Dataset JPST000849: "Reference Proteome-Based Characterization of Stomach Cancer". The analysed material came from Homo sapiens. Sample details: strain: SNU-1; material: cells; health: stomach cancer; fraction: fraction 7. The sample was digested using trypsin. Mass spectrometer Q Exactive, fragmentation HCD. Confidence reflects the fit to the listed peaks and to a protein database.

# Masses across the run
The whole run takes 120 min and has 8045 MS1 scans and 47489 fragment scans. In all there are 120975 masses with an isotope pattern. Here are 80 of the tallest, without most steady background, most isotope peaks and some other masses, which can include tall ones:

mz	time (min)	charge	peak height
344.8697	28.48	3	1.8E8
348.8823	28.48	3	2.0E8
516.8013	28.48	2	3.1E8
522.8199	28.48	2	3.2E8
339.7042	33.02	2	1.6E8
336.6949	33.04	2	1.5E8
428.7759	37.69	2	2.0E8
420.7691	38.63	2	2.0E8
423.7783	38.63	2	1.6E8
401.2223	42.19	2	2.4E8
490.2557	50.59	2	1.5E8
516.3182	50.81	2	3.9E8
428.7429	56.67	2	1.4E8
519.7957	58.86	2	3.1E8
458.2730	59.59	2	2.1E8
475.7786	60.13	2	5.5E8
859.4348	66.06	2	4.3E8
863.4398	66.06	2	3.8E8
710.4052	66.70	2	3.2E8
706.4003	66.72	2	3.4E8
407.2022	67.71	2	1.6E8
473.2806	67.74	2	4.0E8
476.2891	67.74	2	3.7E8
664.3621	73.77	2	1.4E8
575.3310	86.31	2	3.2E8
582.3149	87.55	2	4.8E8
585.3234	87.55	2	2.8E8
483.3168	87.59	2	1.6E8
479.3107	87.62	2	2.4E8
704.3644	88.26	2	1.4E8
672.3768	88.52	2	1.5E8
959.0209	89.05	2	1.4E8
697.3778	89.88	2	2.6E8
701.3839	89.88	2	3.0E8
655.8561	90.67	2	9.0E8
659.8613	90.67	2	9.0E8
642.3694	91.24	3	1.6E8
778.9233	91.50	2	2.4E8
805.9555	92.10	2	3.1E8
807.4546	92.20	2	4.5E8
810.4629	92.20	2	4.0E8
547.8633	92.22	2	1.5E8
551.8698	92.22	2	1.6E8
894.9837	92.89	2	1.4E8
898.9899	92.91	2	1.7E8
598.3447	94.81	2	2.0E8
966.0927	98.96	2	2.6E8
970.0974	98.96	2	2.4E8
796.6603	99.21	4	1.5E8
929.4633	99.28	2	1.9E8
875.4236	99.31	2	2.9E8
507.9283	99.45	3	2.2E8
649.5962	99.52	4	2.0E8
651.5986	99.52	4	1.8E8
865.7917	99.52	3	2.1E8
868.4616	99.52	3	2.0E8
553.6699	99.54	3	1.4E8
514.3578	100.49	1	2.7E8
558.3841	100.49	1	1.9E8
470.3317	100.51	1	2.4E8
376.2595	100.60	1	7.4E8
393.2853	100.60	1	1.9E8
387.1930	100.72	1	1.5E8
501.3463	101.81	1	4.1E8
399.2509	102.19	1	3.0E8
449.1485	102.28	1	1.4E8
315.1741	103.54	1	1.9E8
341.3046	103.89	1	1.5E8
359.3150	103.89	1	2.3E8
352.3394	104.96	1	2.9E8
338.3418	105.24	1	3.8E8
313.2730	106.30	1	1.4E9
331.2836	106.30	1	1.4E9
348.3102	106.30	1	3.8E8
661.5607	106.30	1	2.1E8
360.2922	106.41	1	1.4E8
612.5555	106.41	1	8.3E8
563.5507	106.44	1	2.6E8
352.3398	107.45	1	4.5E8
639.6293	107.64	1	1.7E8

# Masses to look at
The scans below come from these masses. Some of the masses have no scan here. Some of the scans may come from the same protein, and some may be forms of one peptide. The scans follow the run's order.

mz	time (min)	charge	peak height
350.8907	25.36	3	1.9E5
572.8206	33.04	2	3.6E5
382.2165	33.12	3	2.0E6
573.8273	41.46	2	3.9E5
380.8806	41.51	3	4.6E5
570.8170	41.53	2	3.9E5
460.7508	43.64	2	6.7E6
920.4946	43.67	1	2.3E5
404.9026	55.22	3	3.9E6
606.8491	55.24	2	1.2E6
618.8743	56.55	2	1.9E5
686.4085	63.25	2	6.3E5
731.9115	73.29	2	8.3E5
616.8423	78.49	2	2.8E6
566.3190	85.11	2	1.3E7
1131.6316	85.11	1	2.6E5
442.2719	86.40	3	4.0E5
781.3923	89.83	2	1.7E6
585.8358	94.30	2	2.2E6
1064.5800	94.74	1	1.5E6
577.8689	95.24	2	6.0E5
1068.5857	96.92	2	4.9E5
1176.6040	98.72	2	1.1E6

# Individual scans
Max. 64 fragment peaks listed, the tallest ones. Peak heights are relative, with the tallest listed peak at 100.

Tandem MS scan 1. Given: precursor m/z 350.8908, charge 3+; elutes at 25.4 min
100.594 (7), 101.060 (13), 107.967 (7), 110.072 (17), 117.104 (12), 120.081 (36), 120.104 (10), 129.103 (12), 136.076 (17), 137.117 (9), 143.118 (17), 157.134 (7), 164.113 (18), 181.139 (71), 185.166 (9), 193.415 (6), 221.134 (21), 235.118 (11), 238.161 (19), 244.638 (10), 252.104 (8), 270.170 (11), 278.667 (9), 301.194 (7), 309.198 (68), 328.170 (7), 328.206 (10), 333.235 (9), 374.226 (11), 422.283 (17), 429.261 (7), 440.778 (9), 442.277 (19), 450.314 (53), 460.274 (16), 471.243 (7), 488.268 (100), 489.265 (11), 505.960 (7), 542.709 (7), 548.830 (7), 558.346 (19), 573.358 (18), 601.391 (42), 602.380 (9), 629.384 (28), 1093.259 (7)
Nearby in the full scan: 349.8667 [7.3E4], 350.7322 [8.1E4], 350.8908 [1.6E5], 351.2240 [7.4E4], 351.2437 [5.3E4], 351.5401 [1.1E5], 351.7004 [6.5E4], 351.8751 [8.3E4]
Peak labels: 164.11 y1-NH3, 181.14 y1, 221.13 y2-NH3, 238.16 y2, 244.64 b4^2, 333.24 y3-H2O, 374.23 b3, 450.31 y4, 460.27 a4, 471.24 b4-NH3, 488.27 b4
Rank 1: R[Label:13C(6)]PNNLVIGR[Label:13C(6)] (confidence 99%)

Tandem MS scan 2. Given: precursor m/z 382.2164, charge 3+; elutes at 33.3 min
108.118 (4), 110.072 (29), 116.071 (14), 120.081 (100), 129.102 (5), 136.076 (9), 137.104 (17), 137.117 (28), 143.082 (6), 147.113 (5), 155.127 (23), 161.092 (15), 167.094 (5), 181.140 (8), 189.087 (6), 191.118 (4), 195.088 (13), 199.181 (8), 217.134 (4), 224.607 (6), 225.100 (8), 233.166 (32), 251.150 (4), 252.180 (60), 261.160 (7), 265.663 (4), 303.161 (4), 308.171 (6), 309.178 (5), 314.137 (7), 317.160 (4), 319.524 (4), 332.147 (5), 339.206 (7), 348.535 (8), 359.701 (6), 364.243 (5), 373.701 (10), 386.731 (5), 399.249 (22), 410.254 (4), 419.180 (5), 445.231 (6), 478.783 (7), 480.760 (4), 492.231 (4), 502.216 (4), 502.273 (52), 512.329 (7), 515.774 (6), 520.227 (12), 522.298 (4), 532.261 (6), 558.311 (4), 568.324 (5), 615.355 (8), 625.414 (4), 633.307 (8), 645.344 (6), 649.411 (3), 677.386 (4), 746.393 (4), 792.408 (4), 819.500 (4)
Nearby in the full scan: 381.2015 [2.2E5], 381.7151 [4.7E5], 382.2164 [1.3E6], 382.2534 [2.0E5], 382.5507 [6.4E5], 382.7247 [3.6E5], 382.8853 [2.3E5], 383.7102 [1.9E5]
Peak labels: 110.07 Imm-H, 120.08 Imm-F, 137.12 y1-H2O, 155.13 y1, 161.09 a2, 167.09 int HG-CO, 189.09 b2, 195.09 int HG, 225.10 int SH, 233.17 int IF-CO, 251.15 int HL, 252.18 y2, 261.16 int IF, 308.17 int GHL, 317.16 b6^2, 319.52 y8^3, 332.15 int HGH, 348.54 y9^3, 373.70 b7^2, 399.25 y3, 410.25 y7^2, 419.18 int SHGH, 445.23 int HGHL, 478.78 y8^2, 492.23 a5, 502.22 b5-H2O, 512.33 y4, 520.23 b5, 522.30 y9^2, 625.41 y5, 633.31 b6, 746.39 b7, 819.50 y7
Rank 1: TSHGHLIFPK[Label:13C(6)15N(2)] (confidence 99%)

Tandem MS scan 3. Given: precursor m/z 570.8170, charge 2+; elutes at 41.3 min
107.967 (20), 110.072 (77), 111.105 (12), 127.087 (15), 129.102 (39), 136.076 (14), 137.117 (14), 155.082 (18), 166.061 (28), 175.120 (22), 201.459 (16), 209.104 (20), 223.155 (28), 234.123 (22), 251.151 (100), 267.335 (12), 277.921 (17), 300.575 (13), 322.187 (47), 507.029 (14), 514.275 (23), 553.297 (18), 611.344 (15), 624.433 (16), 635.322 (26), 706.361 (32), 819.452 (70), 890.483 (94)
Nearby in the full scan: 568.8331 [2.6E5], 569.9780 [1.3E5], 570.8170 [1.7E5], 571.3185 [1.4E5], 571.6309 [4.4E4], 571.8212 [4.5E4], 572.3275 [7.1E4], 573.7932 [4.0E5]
Peak labels: 110.07 Imm-H, 175.12 y1, 209.10 int HA, 223.16 a2, 251.15 b2, 322.19 b3, 514.28 y9^2, 635.32 y5, 706.36 y6, 819.45 y7, 890.48 y8
Rank 1: LHALAGFQQR (confidence 99%)

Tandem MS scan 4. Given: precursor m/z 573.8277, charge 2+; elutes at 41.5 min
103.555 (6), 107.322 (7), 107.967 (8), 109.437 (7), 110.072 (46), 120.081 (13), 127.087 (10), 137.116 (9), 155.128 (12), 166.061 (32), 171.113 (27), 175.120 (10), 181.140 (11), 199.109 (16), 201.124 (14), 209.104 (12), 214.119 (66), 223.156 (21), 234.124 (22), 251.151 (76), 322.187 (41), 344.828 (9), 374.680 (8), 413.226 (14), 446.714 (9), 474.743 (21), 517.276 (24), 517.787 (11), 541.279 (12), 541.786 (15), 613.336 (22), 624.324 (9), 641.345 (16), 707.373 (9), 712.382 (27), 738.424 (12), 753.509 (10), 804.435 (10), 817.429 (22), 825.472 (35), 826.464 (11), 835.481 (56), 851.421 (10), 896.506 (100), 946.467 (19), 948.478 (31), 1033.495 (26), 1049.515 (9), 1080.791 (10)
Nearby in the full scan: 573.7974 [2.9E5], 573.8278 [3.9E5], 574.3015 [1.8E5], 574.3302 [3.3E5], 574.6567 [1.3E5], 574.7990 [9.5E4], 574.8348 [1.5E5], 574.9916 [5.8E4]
Against scan 3, the neutral mass is about 6.02 Da heavier. Recurring here: scan 3's b2 and b3. Moved by the same mass: that scan's y1 to 181.14, y5 to 641.35, y6 to 712.38, y7 to 825.47, y8 to 896.51.
Peak labels: 110.07 Imm-H, 120.08 Imm-F, 181.14 y1, 209.10 int HA, 223.16 a2, 251.15 b2, 322.19 b3, 517.28 y9^2, 624.32 y5-NH3, 641.35 y5, 712.38 y6, 825.47 y7, 896.51 y8
Rank 1: LHALAGFQQR[Label:13C(6)] (confidence 99%)

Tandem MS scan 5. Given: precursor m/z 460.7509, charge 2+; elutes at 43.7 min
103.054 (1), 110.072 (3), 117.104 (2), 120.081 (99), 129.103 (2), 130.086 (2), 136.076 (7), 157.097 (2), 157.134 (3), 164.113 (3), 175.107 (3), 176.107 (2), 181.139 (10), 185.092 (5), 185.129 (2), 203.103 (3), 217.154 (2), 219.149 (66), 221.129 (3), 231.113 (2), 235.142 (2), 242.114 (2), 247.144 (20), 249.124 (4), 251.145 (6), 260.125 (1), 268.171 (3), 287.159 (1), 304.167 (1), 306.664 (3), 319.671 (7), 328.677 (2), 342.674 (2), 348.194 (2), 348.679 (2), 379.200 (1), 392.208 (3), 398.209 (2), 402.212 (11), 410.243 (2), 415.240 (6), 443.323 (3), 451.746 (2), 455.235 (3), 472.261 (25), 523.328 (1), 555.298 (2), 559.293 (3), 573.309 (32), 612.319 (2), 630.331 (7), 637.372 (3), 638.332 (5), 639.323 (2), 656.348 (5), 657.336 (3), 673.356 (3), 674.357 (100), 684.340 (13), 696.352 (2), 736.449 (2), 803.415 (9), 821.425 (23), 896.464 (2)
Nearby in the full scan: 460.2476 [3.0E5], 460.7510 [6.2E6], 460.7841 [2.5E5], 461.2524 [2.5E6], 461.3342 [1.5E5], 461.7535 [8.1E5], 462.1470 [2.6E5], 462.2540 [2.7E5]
Peak labels: 120.08 Imm-F, 164.11 y1-NH3, 175.11 int TT-CO, 181.14 y1, 185.09 int TT-H2O, 203.10 int TT, 219.15 a2, 221.13 int FT-CO, 231.11 int FT-H2O, 242.11 int TTG-H2O, 247.14 b2, 249.12 int FT, 251.15 y2-NH3, 260.13 int TTG, 268.17 y2, 287.16 y5^2, 328.68 y6-H2O^2, 348.19 b3, 398.21 y3-NH3, 402.21 y7-H2O^2, 415.24 y3, 451.75 p-H2O^2, 455.24 y4-NH3, 472.26 y4, 555.30 y5-H2O, 573.31 y5, 656.35 y6-H2O, 657.34 y6-NH3, 674.36 y6, 803.42 y7-H2O, 821.43 y7
Rank 1: VFTTGFSR[Label:13C(6)] (confidence 99%)

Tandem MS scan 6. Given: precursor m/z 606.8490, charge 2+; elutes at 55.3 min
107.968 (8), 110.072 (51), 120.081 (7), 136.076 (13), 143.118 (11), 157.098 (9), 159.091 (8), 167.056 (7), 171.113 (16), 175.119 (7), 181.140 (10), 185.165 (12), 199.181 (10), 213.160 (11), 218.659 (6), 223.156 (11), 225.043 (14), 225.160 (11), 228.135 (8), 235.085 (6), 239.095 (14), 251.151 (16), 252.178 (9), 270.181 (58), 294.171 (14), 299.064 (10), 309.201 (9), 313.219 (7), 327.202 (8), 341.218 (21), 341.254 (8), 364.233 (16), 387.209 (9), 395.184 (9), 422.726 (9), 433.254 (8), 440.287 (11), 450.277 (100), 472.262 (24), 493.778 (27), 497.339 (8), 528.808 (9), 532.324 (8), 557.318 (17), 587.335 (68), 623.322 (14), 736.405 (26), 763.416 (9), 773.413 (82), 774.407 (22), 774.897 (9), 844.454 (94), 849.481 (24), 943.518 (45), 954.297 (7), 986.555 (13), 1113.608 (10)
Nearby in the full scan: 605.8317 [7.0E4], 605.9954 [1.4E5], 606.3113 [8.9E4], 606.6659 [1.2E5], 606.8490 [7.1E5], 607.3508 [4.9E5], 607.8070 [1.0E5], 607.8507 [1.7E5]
Peak labels: 110.07 Imm-H, 143.12 int GI-CO, 157.10 b2, 159.09 Imm-W, 171.11 int GI, 181.14 y1, 185.17 int IV-CO, 213.16 int IV, 252.18 y2, 270.18 b3, 294.17 y5^2, 341.22 int GIVA, 387.21 y6^2, 395.18 int AWH, 422.73 y7^2, 433.25 y4-NH3, 440.29 b5, 450.28 y4, 472.26 y8^2, 528.81 y9^2, 557.32 y10^2, 587.34 y5, 763.42 b7, 773.41 y6, 844.45 y7, 943.52 y8, 1113.61 y10
Rank 1: VGIVAWHPTAR[Label:13C(6)] (confidence 99%)

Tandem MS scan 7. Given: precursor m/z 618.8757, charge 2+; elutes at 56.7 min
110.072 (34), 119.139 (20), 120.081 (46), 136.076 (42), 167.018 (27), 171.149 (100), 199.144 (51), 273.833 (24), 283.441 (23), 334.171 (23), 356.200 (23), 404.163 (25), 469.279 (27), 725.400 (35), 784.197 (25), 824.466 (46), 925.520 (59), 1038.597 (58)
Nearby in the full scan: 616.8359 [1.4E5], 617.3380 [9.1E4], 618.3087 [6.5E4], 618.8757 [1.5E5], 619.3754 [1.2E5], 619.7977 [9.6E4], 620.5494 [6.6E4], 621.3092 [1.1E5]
Peak labels: 171.15 a2, 199.14 b2, 356.20 y3, 469.28 y4, 725.40 y6, 824.47 y7, 925.52 y8, 1038.60 y9
Rank 1: VVITVQQLSNK[Label:13C(6)15N(2)] (confidence 99%)

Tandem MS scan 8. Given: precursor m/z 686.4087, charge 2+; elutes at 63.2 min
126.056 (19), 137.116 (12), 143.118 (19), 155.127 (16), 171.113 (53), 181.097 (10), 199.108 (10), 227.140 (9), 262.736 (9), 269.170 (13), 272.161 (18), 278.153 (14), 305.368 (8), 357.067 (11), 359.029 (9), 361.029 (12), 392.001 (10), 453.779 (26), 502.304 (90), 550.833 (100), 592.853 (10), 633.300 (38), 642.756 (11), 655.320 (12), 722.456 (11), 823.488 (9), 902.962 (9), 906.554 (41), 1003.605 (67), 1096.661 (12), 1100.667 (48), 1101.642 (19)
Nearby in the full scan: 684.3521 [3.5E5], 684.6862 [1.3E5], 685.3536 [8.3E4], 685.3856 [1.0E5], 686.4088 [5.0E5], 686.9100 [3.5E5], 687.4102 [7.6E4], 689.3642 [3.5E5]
Peak labels: 137.12 y1-H2O, 143.12 a2, 155.13 y1, 171.11 b2, 181.10 int TP-H2O, 199.11 int TP, 269.17 y2, 272.16 b3, 453.78 y8^2, 502.30 y9^2, 550.83 y10^2, 906.55 y8, 1003.61 y9, 1100.67 y10
Rank 1: VATPPPSVLQLNK[Label:13C(6)15N(2)] (confidence 99%)

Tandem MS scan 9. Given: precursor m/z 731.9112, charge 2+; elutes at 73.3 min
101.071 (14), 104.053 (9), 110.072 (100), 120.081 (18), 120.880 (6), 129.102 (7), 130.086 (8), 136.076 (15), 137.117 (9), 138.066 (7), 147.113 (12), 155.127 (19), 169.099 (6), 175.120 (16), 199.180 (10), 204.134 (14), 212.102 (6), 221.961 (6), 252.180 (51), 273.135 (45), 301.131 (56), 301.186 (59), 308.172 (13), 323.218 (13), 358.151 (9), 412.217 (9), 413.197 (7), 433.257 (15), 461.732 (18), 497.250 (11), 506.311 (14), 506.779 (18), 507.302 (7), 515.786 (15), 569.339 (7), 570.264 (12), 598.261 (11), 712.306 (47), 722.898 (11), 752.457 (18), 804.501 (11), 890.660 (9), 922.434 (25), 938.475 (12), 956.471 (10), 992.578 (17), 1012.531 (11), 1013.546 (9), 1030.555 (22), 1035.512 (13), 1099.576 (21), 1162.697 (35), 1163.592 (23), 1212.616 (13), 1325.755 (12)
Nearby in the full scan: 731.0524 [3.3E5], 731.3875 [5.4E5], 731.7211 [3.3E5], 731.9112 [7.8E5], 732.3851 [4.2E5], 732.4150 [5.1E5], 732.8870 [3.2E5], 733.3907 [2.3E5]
Peak labels: 110.07 Imm-H, 136.08 Imm-Y, 137.12 y1-H2O, 155.13 y1, 169.10 int AP, 252.18 y2, 273.14 a2, 301.13 b2, 323.22 y3, 358.15 b3, 722.90 p-H2O^2, 804.50 y8, 938.48 b9-H2O, 956.47 b9, 992.58 y10, 1162.70 y12, 1325.76 y13
Rank 1: HYGITSPISLAAPK[Label:13C(6)15N(2)] (confidence 99%)

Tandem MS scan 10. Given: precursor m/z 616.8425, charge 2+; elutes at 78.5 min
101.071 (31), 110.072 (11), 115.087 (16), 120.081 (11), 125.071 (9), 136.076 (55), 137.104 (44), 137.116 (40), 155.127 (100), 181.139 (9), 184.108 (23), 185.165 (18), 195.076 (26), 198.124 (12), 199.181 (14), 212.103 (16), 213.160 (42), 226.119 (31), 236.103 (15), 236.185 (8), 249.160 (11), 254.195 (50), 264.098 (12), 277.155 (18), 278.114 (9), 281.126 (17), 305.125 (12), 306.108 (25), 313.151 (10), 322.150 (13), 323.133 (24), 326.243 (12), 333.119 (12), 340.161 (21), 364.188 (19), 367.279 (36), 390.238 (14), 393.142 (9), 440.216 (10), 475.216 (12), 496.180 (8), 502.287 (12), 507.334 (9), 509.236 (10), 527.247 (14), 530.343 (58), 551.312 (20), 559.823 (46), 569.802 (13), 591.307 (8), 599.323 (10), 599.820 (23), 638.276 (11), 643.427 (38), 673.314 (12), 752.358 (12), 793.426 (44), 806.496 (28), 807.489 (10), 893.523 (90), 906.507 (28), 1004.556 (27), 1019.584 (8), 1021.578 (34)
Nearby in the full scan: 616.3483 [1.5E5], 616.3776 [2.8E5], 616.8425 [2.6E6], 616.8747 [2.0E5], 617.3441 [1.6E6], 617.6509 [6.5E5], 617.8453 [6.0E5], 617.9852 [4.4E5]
Peak labels: 101.07 Imm-Q, 136.08 Imm-Y, 137.12 y1-H2O, 155.13 y1, 184.11 a2, 185.17 int LV-CO, 195.08 b2-NH3, 198.12 int PQ-CO, 212.10 b2, 213.16 int LV, 226.12 int PQ, 236.19 y2-H2O, 249.16 int YL-CO, 254.20 y2, 277.16 int YL, 313.15 int PQS, 322.15 b3-H2O, 323.13 b3-NH3, 340.16 b3, 364.19 int SYL, 367.28 y3, 390.24 int LYL, 440.22 int YLY, 502.29 y8-H2O^2, 527.25 int SYLY, 530.34 y4, 551.31 y9-NH3^2, 559.82 y9^2, 643.43 y5, 752.36 int PQSYLY, 806.50 y6, 893.52 y7, 1004.56 y8-NH3, 1021.58 y8
Rank 1: NPQSYLYLVK[Label:13C(6)15N(2)] (confidence 99%)

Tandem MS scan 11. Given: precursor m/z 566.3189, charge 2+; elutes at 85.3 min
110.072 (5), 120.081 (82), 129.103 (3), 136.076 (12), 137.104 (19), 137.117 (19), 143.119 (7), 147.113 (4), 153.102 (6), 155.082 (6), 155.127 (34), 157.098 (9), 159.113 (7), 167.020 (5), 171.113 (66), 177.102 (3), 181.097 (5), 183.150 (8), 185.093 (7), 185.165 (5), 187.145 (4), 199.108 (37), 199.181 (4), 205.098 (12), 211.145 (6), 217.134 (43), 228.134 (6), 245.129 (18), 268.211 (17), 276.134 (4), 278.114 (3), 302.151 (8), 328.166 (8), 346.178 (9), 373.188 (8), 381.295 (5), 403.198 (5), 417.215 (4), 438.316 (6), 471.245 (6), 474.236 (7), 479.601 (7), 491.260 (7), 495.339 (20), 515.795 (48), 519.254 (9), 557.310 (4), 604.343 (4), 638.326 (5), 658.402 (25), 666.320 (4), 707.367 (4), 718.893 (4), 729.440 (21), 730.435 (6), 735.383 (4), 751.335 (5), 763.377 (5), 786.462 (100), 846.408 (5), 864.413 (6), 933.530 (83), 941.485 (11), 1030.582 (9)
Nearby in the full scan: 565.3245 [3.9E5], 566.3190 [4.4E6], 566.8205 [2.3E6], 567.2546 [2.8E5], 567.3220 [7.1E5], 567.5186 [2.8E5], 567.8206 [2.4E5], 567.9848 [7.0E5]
Peak labels: 120.08 Imm-F, 136.08 Imm-Y, 137.12 y1-H2O, 155.13 y1, 171.11 a2, 177.10 int FG-CO, 181.10 b2-H2O, 199.11 b2, 205.10 int FG, 217.13 int PF-CO, 228.13 int GGL, 245.13 int PF, 268.21 y2, 276.13 int FGA, 278.11 int YGG, 302.15 int PFG, 328.17 b3-H2O, 346.18 b3, 373.19 int PFGA, 381.30 y3, 403.20 b4, 438.32 y4, 474.24 b5, 495.34 y5, 515.80 y10^2, 557.31 p-H2O^2, 658.40 y6, 729.44 y7, 786.46 y8, 846.41 b9-H2O, 933.53 y9, 1030.58 y10
Rank 1: TPFGAYGGLLK[Label:13C(6)15N(2)] (confidence 99%)

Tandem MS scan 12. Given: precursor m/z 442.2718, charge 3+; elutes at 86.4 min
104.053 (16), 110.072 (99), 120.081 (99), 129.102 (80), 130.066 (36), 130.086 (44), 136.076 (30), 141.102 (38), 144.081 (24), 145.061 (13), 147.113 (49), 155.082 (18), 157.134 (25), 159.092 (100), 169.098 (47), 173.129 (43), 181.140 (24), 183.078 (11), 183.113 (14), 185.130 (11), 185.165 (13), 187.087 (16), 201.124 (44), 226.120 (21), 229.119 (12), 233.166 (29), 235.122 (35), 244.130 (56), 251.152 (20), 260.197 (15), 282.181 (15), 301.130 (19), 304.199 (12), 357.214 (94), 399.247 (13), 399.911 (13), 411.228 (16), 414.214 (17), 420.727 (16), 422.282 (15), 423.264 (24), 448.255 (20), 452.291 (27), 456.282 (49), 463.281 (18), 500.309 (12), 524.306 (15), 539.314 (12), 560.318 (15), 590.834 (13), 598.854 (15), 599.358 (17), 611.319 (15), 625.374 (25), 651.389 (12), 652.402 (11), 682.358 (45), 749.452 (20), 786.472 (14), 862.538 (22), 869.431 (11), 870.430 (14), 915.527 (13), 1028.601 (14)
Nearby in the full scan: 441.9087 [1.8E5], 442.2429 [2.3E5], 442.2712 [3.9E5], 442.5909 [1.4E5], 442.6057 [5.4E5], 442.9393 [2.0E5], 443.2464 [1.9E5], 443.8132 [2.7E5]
Peak labels: 110.07 Imm-H, 129.10 y1-H2O, 130.09 y1-NH3, 136.08 Imm-Y, 147.11 y1, 260.20 y2, 282.18 int PAL, 414.21 int LHY, 423.26 y3, 524.31 b9-H2O^2, 539.31 b5, 560.32 y4, 598.85 y10^2, 599.36 y10^2+i, 652.40 b6, 786.47 y6, 915.53 y7, 1028.60 y8
Rank 1: KPALELLHYLK (confidence 99%)

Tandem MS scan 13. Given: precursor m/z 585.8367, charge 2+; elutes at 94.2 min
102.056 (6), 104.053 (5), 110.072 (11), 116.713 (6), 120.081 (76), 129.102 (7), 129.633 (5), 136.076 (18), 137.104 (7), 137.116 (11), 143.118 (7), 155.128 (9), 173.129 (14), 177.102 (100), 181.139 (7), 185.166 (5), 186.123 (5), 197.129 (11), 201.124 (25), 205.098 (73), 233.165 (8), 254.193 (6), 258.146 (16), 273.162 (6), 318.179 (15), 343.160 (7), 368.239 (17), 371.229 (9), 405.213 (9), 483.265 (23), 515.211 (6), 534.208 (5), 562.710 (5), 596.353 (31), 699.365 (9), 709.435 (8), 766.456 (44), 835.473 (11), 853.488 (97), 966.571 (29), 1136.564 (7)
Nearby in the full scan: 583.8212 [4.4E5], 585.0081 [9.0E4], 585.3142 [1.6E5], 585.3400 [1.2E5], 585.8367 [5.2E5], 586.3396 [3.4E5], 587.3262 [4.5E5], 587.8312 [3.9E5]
Peak labels: 120.08 Imm-F, 137.12 y1-H2O, 155.13 y1, 173.13 int LS-CO, 177.10 a2, 201.12 int LS, 205.10 b2, 254.19 y2, 258.15 int LSG, 318.18 b3, 343.16 int LDN, 368.24 y3, 371.23 int LSGL, 405.21 b4, 483.27 y4, 596.35 y5, 709.44 y6, 766.46 y7, 835.47 y8-H2O, 853.49 y8, 966.57 y9
Rank 1: GFLSGLLDNVK[Label:13C(6)15N(2)] (confidence 99%)

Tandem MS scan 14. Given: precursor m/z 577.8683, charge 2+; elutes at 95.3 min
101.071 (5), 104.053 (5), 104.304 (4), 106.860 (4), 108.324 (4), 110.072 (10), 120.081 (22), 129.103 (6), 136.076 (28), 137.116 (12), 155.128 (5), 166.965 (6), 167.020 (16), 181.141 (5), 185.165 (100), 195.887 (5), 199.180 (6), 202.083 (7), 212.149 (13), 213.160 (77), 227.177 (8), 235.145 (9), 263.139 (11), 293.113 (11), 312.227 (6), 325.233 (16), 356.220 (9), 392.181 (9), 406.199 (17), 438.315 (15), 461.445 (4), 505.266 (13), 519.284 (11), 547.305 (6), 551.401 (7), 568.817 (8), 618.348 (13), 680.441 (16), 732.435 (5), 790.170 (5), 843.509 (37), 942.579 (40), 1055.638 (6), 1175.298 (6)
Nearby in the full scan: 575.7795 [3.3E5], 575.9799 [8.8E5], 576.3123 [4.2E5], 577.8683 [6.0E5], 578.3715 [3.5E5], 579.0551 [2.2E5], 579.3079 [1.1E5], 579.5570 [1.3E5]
Peak labels: 136.08 Imm-Y, 137.12 y1-H2O, 155.13 y1, 185.17 a2, 199.18 int LL-CO, 212.15 y2, 213.16 b2, 227.18 int LL, 235.15 int VY-CO, 263.14 int VY, 293.11 int YE, 312.23 b3, 325.23 y3, 356.22 int ELL, 392.18 int VYE, 406.20 int YEL, 438.32 y4, 505.27 int LVYE, 519.28 int YELL, 551.40 y5, 680.44 y6, 843.51 y7, 942.58 y8
Rank 1: VLVYELLLGK[Label:13C(6)15N(2)] (confidence 99%)

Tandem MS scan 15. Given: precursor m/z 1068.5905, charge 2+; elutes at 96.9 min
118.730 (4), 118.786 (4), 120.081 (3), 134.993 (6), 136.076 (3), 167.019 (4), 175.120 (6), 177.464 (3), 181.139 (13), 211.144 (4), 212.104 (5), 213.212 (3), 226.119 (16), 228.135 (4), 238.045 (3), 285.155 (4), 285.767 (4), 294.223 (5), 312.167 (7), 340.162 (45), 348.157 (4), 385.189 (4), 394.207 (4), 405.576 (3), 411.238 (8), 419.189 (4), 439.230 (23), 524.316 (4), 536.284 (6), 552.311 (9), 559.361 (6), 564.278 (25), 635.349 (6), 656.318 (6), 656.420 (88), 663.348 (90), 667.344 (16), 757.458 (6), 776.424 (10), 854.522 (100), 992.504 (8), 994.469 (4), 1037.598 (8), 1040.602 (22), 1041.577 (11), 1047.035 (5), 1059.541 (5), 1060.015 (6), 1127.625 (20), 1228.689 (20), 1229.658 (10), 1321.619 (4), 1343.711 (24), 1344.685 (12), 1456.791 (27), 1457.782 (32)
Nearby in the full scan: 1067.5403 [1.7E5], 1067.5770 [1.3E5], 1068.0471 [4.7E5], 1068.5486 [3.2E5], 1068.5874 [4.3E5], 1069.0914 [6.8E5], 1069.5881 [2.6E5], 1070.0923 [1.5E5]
Peak labels: 181.14 y1, 211.14 int LP, 226.12 int PQ, 294.22 y2, 340.16 int PQN, 385.19 int WPT, 439.23 int PQNV, 552.31 int PQNVL, 559.36 y5, 564.28 b5-NH3, 656.42 y6, 663.35 b6-NH3, 667.34 int PQNVLD, 757.46 y7, 776.42 b7-NH3, 854.52 y8, 992.50 b9-NH3, 1040.60 y9, 1127.63 y10, 1228.69 y11, 1343.71 y12, 1456.79 y13, 1457.78 y13+i
Rank 1: QLPQNVLDTSWPTPPPALR[Label:13C(6)] (confidence 90%)

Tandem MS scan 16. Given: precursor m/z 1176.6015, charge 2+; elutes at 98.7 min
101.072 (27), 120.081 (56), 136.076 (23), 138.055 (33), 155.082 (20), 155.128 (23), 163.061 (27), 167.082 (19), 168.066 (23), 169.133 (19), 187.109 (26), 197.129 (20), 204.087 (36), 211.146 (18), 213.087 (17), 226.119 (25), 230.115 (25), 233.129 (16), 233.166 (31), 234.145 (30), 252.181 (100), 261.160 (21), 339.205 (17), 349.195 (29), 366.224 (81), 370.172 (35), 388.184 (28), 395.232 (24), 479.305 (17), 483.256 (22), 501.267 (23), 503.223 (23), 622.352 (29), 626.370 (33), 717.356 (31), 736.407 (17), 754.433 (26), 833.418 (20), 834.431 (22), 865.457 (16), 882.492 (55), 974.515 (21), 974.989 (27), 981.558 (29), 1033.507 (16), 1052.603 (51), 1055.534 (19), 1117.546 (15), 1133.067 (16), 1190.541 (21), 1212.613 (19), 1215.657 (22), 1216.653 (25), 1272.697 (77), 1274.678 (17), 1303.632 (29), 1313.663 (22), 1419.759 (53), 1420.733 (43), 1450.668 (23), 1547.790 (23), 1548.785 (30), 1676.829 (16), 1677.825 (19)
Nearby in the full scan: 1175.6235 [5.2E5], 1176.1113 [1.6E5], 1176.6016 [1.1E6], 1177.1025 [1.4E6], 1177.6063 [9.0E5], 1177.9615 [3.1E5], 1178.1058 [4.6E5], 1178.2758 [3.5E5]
Peak labels: 101.07 Imm-Q, 120.08 Imm-F, 136.08 Imm-Y, 155.08 int GP, 155.13 y1, 233.17 a2, 252.18 y2, 261.16 b2, 349.20 y3-NH3, 366.22 y3, 479.31 y4, 626.37 y5, 754.43 y6, 865.46 y7-NH3, 882.49 y7, 981.56 y8, 1052.60 y9, 1215.66 y10, 1216.65 y10+i, 1272.70 y11, 1419.76 y12, 1547.79 y13, 1548.79 y13+i, 1676.83 y14, 1677.83 y14+i
Rank 1: IFSGPSSEQFGYAVQQFINPK[Label:13C(6)15N(2)] (confidence 90%)

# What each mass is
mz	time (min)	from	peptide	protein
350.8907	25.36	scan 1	R[Label:13C(6)]PNNLVIGR[Label:13C(6)]	RPF2
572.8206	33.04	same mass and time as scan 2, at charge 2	TSHGHLIFPK[Label:13C(6)15N(2)]	ITGA2
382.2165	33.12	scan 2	TSHGHLIFPK[Label:13C(6)15N(2)]	ITGA2
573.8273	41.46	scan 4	LHALAGFQQR[Label:13C(6)]	NSUN5 (or a close relative)
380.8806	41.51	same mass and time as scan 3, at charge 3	LHALAGFQQR	NSUN5 (or a close relative)
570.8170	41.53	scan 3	LHALAGFQQR	NSUN5 (or a close relative)
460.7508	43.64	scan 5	VFTTGFSR[Label:13C(6)]	CORO1C (or a close relative)
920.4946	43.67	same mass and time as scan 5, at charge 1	VFTTGFSR[Label:13C(6)]	CORO1C (or a close relative)
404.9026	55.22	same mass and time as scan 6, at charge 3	VGIVAWHPTAR[Label:13C(6)]	CORO1C
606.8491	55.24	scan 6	VGIVAWHPTAR[Label:13C(6)]	CORO1C
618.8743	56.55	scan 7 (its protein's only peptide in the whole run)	VVITVQQLSNK[Label:13C(6)15N(2)]	RABGAP1L (rests on one peptide)
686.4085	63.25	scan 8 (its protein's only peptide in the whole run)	VATPPPSVLQLNK[Label:13C(6)15N(2)]	TNS3 (rests on one peptide)
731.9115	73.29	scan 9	HYGITSPISLAAPK[Label:13C(6)15N(2)]	PAPOLA
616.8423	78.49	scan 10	NPQSYLYLVK[Label:13C(6)15N(2)]	MYO1C
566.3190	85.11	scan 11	TPFGAYGGLLK[Label:13C(6)15N(2)]	ACAA2
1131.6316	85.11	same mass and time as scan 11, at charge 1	TPFGAYGGLLK[Label:13C(6)15N(2)]	ACAA2
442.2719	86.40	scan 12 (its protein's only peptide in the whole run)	KPALELLHYLK	DAP3 (rests on one peptide)
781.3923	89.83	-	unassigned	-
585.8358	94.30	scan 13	GFLSGLLDNVK[Label:13C(6)15N(2)]	TIMM44
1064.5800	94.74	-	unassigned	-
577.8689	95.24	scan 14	VLVYELLLGK[Label:13C(6)15N(2)]	NSUN5
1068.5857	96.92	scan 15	QLPQNVLDTSWPTPPPALR[Label:13C(6)]	MYO1C
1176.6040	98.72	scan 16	IFSGPSSEQFGYAVQQFINPK[Label:13C(6)15N(2)]	ITGA2

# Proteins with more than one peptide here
- Scans 2 and 16: 2 peptides of Integrin alpha-2 (ITGA2, P17301). These scans cover residues 39-59 and 412-421 of its 1181 residues.
- Scans 3, 4 and 14: 2 peptides of 28S rRNA (cytosine-C(5))-methyltransferase (NSUN5, Q96P11). These scans cover residues 73-82 and 331-340 of its 429 residues. 1 of the peptides could also come from a close relative.
- Scans 5 and 6: 2 peptides of Coronin-1C (CORO1C, Q9ULV4). These scans cover residues 133-143 and 232-239 of its 474 residues. 1 of the peptides could also come from a close relative.
- Scans 10 and 15: 2 peptides of Unconventional myosin-Ic (MYO1C, O00159). These scans cover residues 260-269 and 823-841 of its 1063 residues.